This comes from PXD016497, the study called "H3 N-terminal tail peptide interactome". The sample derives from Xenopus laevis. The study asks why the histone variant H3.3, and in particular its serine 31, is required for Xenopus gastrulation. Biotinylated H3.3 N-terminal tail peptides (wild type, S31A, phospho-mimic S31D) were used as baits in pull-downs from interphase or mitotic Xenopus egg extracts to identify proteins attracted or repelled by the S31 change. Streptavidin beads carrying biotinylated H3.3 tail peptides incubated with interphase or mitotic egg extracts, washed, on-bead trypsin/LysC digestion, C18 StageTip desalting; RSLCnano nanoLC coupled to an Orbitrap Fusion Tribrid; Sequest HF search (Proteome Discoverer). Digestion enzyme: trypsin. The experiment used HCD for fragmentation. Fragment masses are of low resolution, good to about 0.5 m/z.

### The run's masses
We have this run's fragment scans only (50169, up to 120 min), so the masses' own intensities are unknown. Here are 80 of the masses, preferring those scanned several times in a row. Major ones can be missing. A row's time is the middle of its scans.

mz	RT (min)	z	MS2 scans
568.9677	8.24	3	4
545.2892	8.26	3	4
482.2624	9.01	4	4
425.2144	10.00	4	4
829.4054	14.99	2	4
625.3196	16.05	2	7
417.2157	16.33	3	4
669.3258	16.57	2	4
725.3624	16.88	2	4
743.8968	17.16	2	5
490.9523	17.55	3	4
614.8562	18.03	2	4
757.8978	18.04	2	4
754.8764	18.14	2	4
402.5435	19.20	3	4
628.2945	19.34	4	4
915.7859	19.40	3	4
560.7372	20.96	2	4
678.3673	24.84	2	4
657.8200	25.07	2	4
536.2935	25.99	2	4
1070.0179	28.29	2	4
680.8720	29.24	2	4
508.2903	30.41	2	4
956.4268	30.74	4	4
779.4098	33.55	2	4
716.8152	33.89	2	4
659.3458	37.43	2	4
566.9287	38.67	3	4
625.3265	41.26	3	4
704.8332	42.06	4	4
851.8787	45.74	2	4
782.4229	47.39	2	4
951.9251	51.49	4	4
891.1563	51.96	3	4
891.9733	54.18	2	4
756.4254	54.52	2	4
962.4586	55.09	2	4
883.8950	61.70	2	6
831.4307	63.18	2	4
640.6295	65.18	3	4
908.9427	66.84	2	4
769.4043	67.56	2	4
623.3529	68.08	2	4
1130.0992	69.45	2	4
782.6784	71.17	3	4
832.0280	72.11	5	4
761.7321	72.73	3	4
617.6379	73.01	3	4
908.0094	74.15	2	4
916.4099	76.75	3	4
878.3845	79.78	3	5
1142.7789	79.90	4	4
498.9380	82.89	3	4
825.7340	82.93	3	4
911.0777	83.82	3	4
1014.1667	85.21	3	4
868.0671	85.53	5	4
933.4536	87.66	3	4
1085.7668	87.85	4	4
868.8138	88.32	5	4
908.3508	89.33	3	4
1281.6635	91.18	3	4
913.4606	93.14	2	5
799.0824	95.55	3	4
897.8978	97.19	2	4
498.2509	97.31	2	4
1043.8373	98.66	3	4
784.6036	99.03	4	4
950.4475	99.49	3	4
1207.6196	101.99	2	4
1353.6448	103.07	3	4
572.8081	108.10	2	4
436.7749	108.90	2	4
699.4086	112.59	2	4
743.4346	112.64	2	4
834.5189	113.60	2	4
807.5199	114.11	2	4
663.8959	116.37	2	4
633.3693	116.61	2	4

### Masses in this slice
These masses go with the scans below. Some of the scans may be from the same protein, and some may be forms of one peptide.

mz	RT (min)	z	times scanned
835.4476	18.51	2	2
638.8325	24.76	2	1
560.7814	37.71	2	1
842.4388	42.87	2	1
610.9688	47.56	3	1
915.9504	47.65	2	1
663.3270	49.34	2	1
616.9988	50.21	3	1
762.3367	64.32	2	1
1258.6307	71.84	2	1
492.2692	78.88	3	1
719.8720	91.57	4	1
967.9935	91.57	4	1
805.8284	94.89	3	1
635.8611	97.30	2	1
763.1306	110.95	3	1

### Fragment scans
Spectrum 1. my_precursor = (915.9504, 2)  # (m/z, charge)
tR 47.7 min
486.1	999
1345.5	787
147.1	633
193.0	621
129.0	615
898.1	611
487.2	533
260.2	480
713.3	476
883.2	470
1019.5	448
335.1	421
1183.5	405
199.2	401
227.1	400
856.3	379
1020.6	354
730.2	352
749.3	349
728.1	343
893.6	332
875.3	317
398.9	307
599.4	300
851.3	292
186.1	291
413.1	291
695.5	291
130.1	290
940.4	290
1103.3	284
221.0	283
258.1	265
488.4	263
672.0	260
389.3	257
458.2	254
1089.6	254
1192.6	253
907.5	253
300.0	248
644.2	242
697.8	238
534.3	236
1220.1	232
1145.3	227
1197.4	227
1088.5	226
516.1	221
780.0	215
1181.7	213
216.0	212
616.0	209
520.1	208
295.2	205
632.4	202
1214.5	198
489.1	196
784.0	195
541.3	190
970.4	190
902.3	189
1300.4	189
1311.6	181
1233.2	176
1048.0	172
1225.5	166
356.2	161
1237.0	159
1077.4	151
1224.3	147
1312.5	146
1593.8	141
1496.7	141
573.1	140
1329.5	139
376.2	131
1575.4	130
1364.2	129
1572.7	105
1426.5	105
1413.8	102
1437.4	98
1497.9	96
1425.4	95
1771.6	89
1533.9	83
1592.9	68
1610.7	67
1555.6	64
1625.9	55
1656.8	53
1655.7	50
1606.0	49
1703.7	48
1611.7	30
Call: GYNANEYYEKLPELK [98%]
Protein: Alpha-1,4 glucan phosphorylase (XELAEV_18041207mg, A0A974H5A8)
Explained peaks: 129.0: y1-H2O | 147.1: y1 | 193.0: a2 | 221.0: b2 | 260.2: y2 | 335.1: b3 | 389.3: y3 | 486.1: y4 | 520.1: b5 | 599.4: y5 | 713.3: y11 2+ | 749.3: y12 2+ | 856.3: y7 | 1019.5: y8 | 1020.6: y8 isotope | 1214.5: b10-H2O | 1311.6: y10 | 1312.5: y10 isotope | 1345.5: b11 | 1496.7: y12 | 1592.9: y13-H2O | 1593.8: y13-NH3 | 1610.7: y13 | 1611.7: y13 isotope

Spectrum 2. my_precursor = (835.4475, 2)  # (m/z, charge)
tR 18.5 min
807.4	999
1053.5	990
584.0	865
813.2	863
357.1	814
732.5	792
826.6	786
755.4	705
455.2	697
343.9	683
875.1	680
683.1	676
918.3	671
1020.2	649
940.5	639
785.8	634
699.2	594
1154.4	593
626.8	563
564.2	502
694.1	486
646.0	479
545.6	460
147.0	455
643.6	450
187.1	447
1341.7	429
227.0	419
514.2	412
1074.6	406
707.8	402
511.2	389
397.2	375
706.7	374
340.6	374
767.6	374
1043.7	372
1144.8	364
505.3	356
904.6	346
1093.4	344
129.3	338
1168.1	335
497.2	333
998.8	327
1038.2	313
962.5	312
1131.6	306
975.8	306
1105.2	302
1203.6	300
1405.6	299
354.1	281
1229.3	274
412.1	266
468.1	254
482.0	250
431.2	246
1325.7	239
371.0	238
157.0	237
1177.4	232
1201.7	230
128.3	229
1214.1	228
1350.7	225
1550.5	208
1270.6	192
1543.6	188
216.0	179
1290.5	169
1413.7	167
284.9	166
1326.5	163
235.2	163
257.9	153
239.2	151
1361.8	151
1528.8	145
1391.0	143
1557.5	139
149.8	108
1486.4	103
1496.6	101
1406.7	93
Call: TGVSGNTIQLSTNHIK [90%]
Protein: Piwi-like protein 1 (XELAEV_18014073mg, A0A974DSV2)
Explained peaks: 147.0: y1 | 257.9: b3 | 397.2: y3 | 511.2: y4 | 699.2: y6 | 826.6: prec-H2O 2+ | 940.5: y8 | 1053.5: y9 | 1154.4: y10 | 1325.7: y12 | 1326.5: y12 isotope

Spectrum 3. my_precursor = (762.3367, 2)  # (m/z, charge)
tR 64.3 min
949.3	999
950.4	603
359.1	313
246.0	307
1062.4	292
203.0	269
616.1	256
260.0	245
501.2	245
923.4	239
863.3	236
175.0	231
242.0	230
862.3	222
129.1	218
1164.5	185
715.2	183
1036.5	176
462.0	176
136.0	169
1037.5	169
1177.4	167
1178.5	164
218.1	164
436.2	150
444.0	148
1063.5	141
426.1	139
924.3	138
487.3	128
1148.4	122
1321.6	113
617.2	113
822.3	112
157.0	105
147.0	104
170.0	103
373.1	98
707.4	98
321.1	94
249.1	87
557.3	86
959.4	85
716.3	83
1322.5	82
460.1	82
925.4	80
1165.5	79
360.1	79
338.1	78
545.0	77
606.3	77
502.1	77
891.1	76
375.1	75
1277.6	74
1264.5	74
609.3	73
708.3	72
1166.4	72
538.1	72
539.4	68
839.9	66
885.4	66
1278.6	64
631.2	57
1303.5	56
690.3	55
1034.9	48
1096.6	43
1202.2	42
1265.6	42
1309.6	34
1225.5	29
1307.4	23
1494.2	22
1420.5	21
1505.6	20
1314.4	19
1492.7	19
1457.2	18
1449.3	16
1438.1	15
Call: SDGSDISFVDYYR [99%]
Protein: Piwi-like protein 1 (XELAEV_18014073mg, A0A974DSV2)
Explained peaks: 136.0: immonium Y | 157.0: y1-H2O | 175.0: y1 | 203.0: b2 | 242.0: b3-H2O | 260.0: b3 | 321.1: y2-NH3 | 338.1: y2 | 444.0: b5-H2O | 462.0: b5 | 501.2: y3 | 502.1: y3 isotope | 616.1: y4 | 617.2: y4 isotope | 715.2: y5 | 716.3: y5 isotope | 862.3: y6 | 949.3: y7 | 950.4: y7 isotope | 1062.4: y8 | 1063.5: y8 isotope | 1177.4: y9 | 1264.5: y10 | 1265.6: y10 isotope | 1303.5: y11-H2O | 1321.6: y11 | 1322.5: y11 isotope

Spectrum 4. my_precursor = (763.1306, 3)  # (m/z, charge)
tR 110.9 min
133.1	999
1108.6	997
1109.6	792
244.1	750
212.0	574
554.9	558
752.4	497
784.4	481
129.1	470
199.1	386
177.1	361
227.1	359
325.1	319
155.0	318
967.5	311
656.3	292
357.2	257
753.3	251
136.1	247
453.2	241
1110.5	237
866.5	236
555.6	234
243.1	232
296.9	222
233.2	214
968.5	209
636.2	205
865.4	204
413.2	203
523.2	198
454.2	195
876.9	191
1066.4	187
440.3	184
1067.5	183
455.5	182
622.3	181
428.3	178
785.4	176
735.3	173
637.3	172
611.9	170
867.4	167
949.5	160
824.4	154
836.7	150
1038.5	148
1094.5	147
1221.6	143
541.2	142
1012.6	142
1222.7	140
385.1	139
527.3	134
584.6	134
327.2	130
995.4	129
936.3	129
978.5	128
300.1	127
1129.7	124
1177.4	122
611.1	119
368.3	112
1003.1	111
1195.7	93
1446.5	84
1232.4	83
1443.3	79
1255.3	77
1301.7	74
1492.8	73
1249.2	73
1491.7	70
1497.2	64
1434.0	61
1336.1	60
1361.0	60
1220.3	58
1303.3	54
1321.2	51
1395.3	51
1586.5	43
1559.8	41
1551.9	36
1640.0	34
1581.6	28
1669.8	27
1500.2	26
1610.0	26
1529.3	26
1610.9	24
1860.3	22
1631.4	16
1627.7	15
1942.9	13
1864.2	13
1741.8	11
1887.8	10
Call: LLGGVTIAQGGVLPNIQSVLLPK [90%]
Protein: Histone H4 (LOC121402047, A0A8J1MPN6)
Explained peaks: 129.1: y1-H2O | 199.1: a2 | 227.1: b2 | 244.1: y2 | 357.2: y3 | 440.3: b5 | 453.2: y4-NH3 | 523.2: b6-H2O | 541.2: b6 | 554.9: y10 2+ | 611.9: y11 2+ | 656.3: y6 | 752.4: b16 2+ | 784.4: y7 | 785.4: y7 isotope | 967.5: b11 | 968.5: b11 isotope | 1108.6: y10 | 1109.6: y10 isotope | 1221.6: y11

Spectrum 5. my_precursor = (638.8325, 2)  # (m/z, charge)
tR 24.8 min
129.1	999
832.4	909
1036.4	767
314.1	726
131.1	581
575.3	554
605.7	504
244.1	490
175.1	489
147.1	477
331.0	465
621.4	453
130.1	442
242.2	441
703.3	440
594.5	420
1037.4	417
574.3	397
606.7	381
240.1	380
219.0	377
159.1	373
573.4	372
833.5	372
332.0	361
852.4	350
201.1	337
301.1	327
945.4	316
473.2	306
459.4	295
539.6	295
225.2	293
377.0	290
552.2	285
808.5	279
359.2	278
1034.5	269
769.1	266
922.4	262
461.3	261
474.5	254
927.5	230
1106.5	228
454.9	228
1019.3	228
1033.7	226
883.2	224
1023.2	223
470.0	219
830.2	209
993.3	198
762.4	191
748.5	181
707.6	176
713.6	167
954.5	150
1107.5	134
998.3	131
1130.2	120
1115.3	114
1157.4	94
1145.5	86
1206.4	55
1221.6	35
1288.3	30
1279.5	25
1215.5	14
Call: MSLIEEDGVKR [99%]
Protein: Alpha-1,4 glucan phosphorylase (XELAEV_18041207mg, A0A974H5A8)
Explained peaks: 175.1: y1 | 201.1: b2-H2O | 219.0: b2 | 314.1: b3-H2O | 459.4: y4 | 473.2: y8 2+ | 573.4: y10 2+ | 574.3: y5 | 703.3: y6 | 832.4: y7 | 833.5: y7 isotope | 927.5: y8-H2O | 945.4: y8 | 1145.5: y10

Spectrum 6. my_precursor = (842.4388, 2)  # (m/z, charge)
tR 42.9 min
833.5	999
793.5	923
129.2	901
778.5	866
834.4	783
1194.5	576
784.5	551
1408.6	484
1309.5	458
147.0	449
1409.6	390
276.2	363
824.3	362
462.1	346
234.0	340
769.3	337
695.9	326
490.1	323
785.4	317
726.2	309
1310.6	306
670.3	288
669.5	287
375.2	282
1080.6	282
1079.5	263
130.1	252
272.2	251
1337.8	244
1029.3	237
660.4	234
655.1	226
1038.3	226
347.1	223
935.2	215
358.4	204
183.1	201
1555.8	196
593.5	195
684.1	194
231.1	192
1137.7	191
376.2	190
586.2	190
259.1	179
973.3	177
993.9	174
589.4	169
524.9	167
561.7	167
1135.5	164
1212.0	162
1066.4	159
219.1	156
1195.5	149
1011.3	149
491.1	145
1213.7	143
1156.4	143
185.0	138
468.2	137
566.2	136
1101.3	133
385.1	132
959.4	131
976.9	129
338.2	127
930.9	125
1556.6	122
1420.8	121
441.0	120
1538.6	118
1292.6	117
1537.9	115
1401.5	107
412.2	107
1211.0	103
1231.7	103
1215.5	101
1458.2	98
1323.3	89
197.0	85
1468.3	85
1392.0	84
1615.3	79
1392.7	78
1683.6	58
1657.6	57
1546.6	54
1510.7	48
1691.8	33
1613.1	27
Call: KFVDDNSFIRDISK [99%]
Protein: Alpha-1,4 glucan phosphorylase (XELAEV_18041207mg, A0A974H5A8)
Explained peaks: 147.0: y1 | 234.0: y2 | 259.1: b2-NH3 | 276.2: b2 | 347.1: y3 or a3 | 375.2: b3 | 462.1: y4 | 490.1: b4 | 491.1: b4 isotope | 726.2: b12 2+ | 769.3: b13 2+ or y13-H2O 2+ | 778.5: y13 2+ | 833.5: prec-H2O 2+ | 1066.4: b9 | 1079.5: y9 | 1194.5: y10 | 1195.5: y10 isotope | 1309.5: y11 | 1310.6: y11 isotope | 1408.6: y12 | 1409.6: y12 isotope | 1555.8: y13 | 1556.6: y13 isotope

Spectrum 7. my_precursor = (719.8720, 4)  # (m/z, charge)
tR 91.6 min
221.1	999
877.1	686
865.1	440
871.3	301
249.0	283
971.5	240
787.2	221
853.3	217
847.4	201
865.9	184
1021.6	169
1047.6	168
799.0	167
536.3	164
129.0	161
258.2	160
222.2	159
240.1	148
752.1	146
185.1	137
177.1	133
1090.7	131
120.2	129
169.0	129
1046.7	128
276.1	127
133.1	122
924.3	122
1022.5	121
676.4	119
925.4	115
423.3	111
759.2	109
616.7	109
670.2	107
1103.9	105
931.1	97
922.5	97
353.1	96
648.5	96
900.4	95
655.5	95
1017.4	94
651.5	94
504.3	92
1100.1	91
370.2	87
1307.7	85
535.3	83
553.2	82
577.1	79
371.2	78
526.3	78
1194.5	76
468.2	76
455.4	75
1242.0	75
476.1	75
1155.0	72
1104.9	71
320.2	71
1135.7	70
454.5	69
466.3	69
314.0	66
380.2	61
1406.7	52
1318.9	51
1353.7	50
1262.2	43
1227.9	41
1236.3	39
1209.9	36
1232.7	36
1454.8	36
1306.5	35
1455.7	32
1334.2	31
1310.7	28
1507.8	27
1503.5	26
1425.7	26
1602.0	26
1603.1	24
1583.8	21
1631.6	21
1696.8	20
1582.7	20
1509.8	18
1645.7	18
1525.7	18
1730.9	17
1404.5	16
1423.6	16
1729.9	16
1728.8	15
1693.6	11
Call: TFAYTNHTVLPEALERWPVDLFEK [99%]
Protein: Alpha-1,4 glucan phosphorylase (XELAEV_18041207mg, A0A974H5A8)
Explained peaks: 120.2: immonium F | 129.0: y1-H2O | 221.1: a2 | 249.0: b2 | 258.2: y2-H2O | 276.1: y2 | 320.2: b3 | 423.3: y3 | 536.3: y4 | 577.1: y14 3+ | 651.5: y5 | 670.2: a6 | 752.1: y12 2+ | 799.0: y20 3+ | 847.4: y7 | 853.3: y21 3+ | 865.1: y14 2+ | 871.3: y22-NH3 3+ or y22-H2O 3+ | 877.1: y22 3+ | 922.5: b16 2+ | 971.5: y16 2+ | 1017.4: b9-H2O | 1021.6: y17 2+ | 1227.9: b21 2+ | 1318.9: y10 | 1728.8: y14 | 1729.9: y14 isotope

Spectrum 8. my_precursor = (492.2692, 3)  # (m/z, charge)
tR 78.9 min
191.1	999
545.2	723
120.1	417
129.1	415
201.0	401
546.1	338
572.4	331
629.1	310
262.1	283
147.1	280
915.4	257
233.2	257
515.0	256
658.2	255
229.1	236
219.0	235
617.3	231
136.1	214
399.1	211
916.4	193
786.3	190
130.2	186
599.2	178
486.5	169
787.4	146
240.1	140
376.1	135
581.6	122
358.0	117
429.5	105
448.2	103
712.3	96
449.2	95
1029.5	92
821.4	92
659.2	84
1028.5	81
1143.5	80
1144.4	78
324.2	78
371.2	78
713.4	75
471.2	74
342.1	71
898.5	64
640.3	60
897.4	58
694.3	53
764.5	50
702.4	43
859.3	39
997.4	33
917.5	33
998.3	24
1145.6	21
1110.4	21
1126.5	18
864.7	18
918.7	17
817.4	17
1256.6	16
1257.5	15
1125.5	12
Call: AFLDIEKLPWDK [99%]
Protein: Alpha-1,4 glucan phosphorylase (XELAEV_18041207mg, A0A974H5A8)
Explained peaks: 120.1: immonium F | 129.1: y1-H2O | 147.1: y1 | 191.1: a2 | 201.0: b2-H2O | 219.0: b2 | 262.1: y2 | 448.2: y3 | 486.5: prec-H2O 3+ | 515.0: y8 2+ | 545.2: y4 | 546.1: y4 isotope | 572.4: y9 2+ | 629.1: y10 2+ | 640.3: y5-H2O | 658.2: y5 | 659.2: y5 isotope | 702.4: y11 2+ | 786.3: y6 | 817.4: b7 | 897.4: y7-H2O | 915.4: y7 | 916.4: y7 isotope | 1028.5: y8 | 1143.5: y9 | 1256.6: y10 | 1257.5: y10 isotope

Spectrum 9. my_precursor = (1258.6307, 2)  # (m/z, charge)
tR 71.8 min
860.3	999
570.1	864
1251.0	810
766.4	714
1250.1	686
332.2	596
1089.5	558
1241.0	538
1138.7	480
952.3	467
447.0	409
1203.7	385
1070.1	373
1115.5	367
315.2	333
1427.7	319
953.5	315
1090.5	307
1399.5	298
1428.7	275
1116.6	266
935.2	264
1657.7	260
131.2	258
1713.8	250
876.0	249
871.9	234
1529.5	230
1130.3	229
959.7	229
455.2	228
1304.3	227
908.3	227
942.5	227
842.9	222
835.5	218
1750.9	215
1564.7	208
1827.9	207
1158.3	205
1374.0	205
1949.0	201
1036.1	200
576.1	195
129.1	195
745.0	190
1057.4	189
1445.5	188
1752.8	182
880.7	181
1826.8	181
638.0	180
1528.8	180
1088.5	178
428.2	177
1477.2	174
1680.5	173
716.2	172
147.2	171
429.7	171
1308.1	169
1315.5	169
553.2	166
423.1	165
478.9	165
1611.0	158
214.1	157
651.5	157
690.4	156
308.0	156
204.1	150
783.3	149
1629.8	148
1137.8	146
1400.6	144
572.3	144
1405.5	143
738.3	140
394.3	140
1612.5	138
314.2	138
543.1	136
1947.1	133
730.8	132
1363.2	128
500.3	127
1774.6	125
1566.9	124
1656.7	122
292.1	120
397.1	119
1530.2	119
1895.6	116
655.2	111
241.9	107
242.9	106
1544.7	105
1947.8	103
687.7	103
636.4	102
Call: LQGRDPVWYQALTQGLNEDQGK [99%]
Protein: Importin 7 L homeolog (ipo7.L, O42480)
Explained peaks: 129.1: y1-H2O | 147.2: y1 | 204.1: y2 | 214.1: a2 | 241.9: b2 | 314.2: y3-H2O | 332.2: y3 | 447.0: y4 | 455.2: b4 | 553.2: b5-NH3 | 570.1: b5 | 576.1: y5 | 690.4: y6 | 738.3: a7 | 766.4: b7 | 860.3: y8 | 876.0: y15 2+ | 935.2: b8-NH3 | 952.3: b8 | 1089.5: y10 | 1090.5: y10 isotope | 1115.5: b9 | 1116.6: b9 isotope | 1427.7: b12 | 1428.7: b12 isotope | 1528.8: b13 | 1564.7: y14 | 1656.7: b14 | 1713.8: b15 | 1750.9: y15 | 1826.8: b16 | 1827.9: b16 isotope | 1947.1: y17

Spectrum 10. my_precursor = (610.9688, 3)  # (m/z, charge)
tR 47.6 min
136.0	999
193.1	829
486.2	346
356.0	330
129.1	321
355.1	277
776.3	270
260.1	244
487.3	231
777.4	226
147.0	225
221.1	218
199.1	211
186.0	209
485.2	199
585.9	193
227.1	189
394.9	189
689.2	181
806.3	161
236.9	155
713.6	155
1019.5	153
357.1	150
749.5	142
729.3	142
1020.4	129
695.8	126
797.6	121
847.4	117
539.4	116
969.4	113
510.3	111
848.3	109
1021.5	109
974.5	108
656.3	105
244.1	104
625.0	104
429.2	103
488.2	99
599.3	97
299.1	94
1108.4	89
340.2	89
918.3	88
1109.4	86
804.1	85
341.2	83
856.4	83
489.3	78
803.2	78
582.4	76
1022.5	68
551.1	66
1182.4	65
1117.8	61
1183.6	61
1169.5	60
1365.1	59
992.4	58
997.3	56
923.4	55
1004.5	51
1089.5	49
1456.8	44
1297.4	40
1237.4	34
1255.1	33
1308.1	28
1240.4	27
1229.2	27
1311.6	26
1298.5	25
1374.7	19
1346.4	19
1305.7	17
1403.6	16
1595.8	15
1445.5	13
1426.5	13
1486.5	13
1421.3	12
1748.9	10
Same neutral mass as scan 1, in a different charge state and at about the same time. The peaks in common include that scan's y1, y2, y4, y5, y7, y8, y10 and y11 2+.
Call: GYNANEYYEKLPELK [99%]
Protein: Alpha-1,4 glucan phosphorylase (XELAEV_18041207mg, A0A974H5A8)
Explained peaks: 129.1: y1-H2O | 136.0: immonium Y | 147.0: y1 | 193.1: a2 | 221.1: b2 | 244.1: y4 2+ | 260.1: y2 | 394.9: y9 3+ | 429.2: y7 2+ | 486.2: y4 | 510.3: y8 2+ | 582.4: y5-NH3 | 599.3: y5 | 656.3: y10 2+ | 713.6: y11 2+ | 806.3: y13 2+ | 856.4: y7 | 1019.5: y8 | 1311.6: y10

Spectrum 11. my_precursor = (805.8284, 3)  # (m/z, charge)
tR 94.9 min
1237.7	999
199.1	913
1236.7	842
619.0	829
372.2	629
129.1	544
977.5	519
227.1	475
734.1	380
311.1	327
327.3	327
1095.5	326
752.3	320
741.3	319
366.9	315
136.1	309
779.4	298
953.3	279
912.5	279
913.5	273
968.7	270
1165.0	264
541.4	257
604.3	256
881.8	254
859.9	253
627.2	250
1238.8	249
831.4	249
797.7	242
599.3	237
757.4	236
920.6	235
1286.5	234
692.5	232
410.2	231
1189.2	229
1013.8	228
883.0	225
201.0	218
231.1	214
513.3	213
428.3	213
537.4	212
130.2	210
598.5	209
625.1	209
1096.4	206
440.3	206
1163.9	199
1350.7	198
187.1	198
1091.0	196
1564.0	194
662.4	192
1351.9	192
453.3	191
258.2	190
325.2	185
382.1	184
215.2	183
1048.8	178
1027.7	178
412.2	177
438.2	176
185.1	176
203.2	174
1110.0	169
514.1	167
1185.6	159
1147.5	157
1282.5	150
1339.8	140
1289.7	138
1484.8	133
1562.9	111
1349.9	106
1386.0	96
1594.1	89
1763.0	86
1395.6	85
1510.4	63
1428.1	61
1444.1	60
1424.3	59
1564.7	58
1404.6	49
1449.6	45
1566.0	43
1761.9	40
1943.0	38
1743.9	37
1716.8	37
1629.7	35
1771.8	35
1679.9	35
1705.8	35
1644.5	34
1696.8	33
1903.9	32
Compared with scan 4, the neutral mass is about 128.09 Da heavier. Recurring here: that scan's b2, b5, b6 and b16 2+. Shifted by that mass, divided by the ion's charge: scan 4's y2 to 372.2 (y3 here), y7 to 912.5 (y8 here), y10 to 1236.7 (y11 here), y10 2+ to 619.0 (y11 2+ here), y11 to 1349.9 (y12 here).
Call: LLGGVTIAQGGVLPNIQSVLLPKK [90%]
Protein: Histone H4 (LOC121402047, A0A8J1MPN6)
Explained peaks: 129.1: y1-H2O | 199.1: a2 | 227.1: b2 | 258.2: y2-NH3 | 372.2: y3 | 412.2: a5 | 440.3: b5 | 513.3: a6 or y9 2+ | 541.4: b6 | 598.5: y5 | 619.0: y11 2+ | 692.5: y20 3+ | 752.3: b16 2+ | 859.9: b18 2+ | 881.8: y17 2+ | 912.5: y8 | 1013.8: b21-H2O 2+ | 1095.5: y22 2+ | 1236.7: y11 | 1349.9: y12 | 1562.9: y15 | 1761.9: y17

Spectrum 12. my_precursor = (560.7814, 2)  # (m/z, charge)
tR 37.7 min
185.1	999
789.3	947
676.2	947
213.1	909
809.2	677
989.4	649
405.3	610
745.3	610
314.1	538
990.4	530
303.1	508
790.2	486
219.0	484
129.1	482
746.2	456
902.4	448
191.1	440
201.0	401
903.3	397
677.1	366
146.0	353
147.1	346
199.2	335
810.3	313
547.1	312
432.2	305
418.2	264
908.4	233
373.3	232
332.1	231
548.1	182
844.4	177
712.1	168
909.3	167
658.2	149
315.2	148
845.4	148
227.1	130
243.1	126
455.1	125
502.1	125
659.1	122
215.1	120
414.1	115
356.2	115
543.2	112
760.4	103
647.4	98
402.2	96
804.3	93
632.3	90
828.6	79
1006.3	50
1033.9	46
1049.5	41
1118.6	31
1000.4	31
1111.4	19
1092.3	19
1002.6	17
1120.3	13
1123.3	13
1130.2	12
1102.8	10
Relative to scan 5, the neutral mass is about 156.10 Da lighter. Recurring here: scan 5's b2. Shifted by that mass: that scan's y4 to 303.1 (y3 here), y5 to 418.2 (y4 here), y6 to 547.1 (y5 here), y7 to 676.2 (y6 here), y8 to 789.3 (y7 here).
Call: MSLIEEDGVK [99%]
Protein: Alpha-1,4 glucan phosphorylase (XELAEV_18041207mg, A0A974H5A8)
Explained peaks: 147.1: y1 | 191.1: a2 | 201.0: b2-H2O | 219.0: b2 | 303.1: y3 | 314.1: b3-H2O | 332.1: b3 | 418.2: y4 | 547.1: y5 | 658.2: y6-H2O | 676.2: y6 | 677.1: y6 isotope | 789.3: y7 | 790.2: y7 isotope | 902.4: y8 | 989.4: y9

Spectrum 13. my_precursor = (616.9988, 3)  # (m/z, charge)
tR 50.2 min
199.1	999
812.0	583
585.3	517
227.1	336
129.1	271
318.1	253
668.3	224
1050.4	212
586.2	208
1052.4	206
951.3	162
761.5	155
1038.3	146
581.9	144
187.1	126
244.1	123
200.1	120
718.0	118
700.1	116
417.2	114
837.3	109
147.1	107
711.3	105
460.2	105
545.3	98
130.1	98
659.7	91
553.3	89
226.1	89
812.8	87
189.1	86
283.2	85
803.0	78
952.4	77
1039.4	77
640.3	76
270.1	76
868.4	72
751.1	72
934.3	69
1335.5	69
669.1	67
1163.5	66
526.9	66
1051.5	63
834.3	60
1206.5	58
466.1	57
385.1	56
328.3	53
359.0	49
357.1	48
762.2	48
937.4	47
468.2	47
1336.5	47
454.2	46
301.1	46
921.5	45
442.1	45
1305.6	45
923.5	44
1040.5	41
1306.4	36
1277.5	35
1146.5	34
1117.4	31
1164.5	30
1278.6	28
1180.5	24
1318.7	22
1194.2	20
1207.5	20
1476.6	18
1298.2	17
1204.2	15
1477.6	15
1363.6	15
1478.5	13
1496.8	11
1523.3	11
Call: LITSVGDIVNHDPAVGNK [99%]
Protein: Alpha-1,4 glucan phosphorylase (XELAEV_18041207mg, A0A974H5A8)
Explained peaks: 129.1: y1-H2O | 147.1: y1 | 199.1: a2 | 227.1: b2 | 244.1: y2-NH3 | 301.1: y3-NH3 | 318.1: y3 | 328.3: b3 | 417.2: y4 | 553.3: b6-H2O | 585.3: y6 | 586.2: y6 isotope | 659.7: y13-NH3 2+ or y13-H2O 2+ | 668.3: y13 2+ or b7-H2O | 700.1: y7 | 718.0: y14 2+ | 761.5: y15 2+ | 803.0: y16-H2O 2+ | 812.0: y16 2+ | 837.3: y8 | 868.4: y17 2+ | 951.3: y9 | 952.4: y9 isotope | 1050.4: y10 | 1051.5: y10 isotope | 1146.5: y11-NH3 | 1163.5: y11 | 1164.5: y11 isotope | 1335.5: y13 | 1336.5: y13 isotope

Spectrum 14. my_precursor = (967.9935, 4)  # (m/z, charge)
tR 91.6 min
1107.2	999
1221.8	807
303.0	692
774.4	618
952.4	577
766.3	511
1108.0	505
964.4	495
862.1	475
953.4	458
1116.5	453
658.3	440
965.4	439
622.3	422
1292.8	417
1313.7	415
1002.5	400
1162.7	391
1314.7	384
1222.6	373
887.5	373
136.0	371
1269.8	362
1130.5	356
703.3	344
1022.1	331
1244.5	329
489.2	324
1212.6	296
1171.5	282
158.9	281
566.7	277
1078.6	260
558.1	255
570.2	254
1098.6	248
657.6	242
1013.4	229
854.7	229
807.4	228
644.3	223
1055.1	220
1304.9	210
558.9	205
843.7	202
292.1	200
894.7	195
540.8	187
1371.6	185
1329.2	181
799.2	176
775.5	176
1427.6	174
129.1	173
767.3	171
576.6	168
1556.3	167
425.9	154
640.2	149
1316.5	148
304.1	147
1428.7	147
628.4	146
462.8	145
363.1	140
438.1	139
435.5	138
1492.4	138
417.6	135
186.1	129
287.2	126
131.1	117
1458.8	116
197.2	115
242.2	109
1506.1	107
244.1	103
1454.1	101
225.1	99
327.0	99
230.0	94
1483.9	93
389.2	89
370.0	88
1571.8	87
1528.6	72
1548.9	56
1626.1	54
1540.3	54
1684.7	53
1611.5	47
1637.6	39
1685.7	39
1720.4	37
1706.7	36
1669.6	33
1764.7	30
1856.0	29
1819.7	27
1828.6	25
Against scan 9, this peptide measures about 1352.70 Da heavier. Recurring here: scan 9's b2, b5, b7, b8, b12 and b13. Shifted by that mass: that scan's y3 to 1684.7 (y15 here).
Call: LQGRDPVWYQALTQGLNEDQGKQLQDIATLADQR [99%]
Protein: Importin 7 L homeolog (ipo7.L, O42480)
Explained peaks: 136.0: immonium Y | 158.9: immonium W | 225.1: b2-NH3 | 242.2: b2 | 303.0: y2 | 489.2: y4 | 570.2: b5 | 622.3: b10 2+ or y11 2+ | 658.3: b11 2+ | 703.3: y6 | 766.3: b7 | 767.3: b7 isotope | 774.4: y7 | 775.5: y7 isotope | 887.5: y8 | 952.4: b8 | 1002.5: y9 | 1013.4: y18-NH3 2+ or y18-H2O 2+ | 1022.1: y18 2+ | 1078.6: y19 2+ | 1107.2: y20 2+ | 1130.5: y10 | 1171.5: y21 2+ | 1212.6: y22-H2O 2+ | 1221.8: y22 2+ | 1304.9: y24-H2O 2+ or b23-H2O 2+ | 1313.7: b23 2+ or y24 2+ | 1371.6: y12 | 1427.6: b12 | 1428.7: b12 isotope | 1528.6: b13 | 1684.7: y15 | 1685.7: y15 isotope

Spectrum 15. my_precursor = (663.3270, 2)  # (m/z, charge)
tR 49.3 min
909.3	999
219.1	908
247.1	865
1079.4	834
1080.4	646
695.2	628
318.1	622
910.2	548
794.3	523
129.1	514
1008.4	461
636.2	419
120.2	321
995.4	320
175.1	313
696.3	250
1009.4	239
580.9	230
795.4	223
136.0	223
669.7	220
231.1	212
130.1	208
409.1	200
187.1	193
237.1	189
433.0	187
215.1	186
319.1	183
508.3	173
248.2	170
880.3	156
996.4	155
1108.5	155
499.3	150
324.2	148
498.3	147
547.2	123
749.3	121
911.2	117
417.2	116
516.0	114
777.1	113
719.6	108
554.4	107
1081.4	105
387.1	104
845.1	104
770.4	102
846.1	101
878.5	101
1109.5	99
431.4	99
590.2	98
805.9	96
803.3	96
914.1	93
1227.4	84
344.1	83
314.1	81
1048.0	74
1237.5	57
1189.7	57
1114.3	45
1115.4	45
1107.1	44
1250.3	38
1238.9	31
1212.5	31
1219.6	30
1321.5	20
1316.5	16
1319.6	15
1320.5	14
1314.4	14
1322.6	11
Call: VFAVDVGNDYAR [99%]
Protein: Splicing factor, arginine/serine-rich 19 isoform X1 (scaf1.L, A0A1L8FND4)
Explained peaks: 136.0: immonium Y | 175.1: y1 | 219.1: a2 | 247.1: b2 | 318.1: b3 | 409.1: y3 | 417.2: b4 | 695.2: y6 | 696.3: y6 isotope | 794.3: y7 | 795.4: y7 isotope | 909.3: y8 | 910.2: y8 isotope | 1008.4: y9 | 1009.4: y9 isotope | 1079.4: y10

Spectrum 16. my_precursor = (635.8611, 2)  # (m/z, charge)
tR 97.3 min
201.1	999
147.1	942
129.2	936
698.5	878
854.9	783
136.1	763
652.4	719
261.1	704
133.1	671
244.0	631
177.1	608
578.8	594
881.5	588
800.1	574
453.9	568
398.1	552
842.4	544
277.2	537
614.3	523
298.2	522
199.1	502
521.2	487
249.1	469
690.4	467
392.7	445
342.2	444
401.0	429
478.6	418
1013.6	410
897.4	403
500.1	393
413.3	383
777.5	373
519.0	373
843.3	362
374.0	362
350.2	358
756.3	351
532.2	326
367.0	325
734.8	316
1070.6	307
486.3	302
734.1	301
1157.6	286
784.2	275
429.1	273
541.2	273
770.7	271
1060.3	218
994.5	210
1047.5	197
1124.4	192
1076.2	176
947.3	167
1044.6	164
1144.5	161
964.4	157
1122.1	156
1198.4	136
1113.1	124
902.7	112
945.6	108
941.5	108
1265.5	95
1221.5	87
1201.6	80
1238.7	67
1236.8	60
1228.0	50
Call: LIDSWVGKGAPK [65%]
Protein: ATP-dependent DNA helicase (recql.L, Q32NN1), if the peptide is right
Explained peaks: 147.1: y1 | 199.1: a2 | 244.0: y2 | 342.2: b3 | 429.1: b4 | 500.1: y5 | 842.4: y8 | 843.3: y8 isotope | 1044.6: y10 | 1124.4: b11 | 1157.6: y11

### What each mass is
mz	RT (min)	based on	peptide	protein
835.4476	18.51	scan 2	TGVSGNTIQLSTNHIK	Piwi-like protein 1 (A0A974DSV2)
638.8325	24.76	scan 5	MSLIEEDGVKR	Alpha-1,4 glucan phosphorylase (A0A974H5A8)
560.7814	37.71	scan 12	MSLIEEDGVK	Alpha-1,4 glucan phosphorylase (A0A974H5A8)
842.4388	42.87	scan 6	KFVDDNSFIRDISK	Alpha-1,4 glucan phosphorylase (A0A974H5A8)
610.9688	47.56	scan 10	GYNANEYYEKLPELK	Alpha-1,4 glucan phosphorylase (A0A974H5A8)
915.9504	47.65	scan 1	GYNANEYYEKLPELK	Alpha-1,4 glucan phosphorylase (A0A974H5A8)
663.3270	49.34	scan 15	VFAVDVGNDYAR	scaf1.L
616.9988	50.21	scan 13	LITSVGDIVNHDPAVGNK	Alpha-1,4 glucan phosphorylase (A0A974H5A8)
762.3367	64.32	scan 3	SDGSDISFVDYYR	Piwi-like protein 1 (A0A974DSV2)
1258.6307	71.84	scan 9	LQGRDPVWYQALTQGLNEDQGK	ipo7.L
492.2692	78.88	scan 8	AFLDIEKLPWDK	Alpha-1,4 glucan phosphorylase (A0A974H5A8)
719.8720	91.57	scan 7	TFAYTNHTVLPEALERWPVDLFEK	Alpha-1,4 glucan phosphorylase (A0A974H5A8)
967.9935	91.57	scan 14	LQGRDPVWYQALTQGLNEDQGKQLQDIATLADQR	ipo7.L
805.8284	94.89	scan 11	LLGGVTIAQGGVLPNIQSVLLPKK	Histone H4 (A0A8J1MPN6)
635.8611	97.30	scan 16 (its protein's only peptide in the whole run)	LIDSWVGKGAPK (uncertain)	recql.L, if the peptide is right (rests on one peptide)
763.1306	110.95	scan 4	LLGGVTIAQGGVLPNIQSVLLPK	Histone H4 (A0A8J1MPN6)

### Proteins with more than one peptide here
- Scans 1, 5, 6, 7, 8, 10, 12 and 13: 7 peptides of Alpha-1,4 glucan phosphorylase (XELAEV_18041207mg, A0A974H5A8). These scans cover residues 353-364, 372-395, 429-439, 524-537, 623-640 and 726-740 of its 855 residues.
- Scans 2 and 3: 2 peptides of Piwi-like protein 1 (XELAEV_18014073mg, A0A974DSV2). These scans cover residues 119-134 and 348-360 of its 872 residues.
- Scans 4 and 11: 2 peptides of Histone H4 (LOC121402047, A0A8J1MPN6). These scans cover residues 388-411 of its 593 residues.
- Scans 9 and 14: 2 peptides of Importin 7 L homeolog (ipo7.L, O42480). These scans cover residues 969-1002 of its 1038 residues.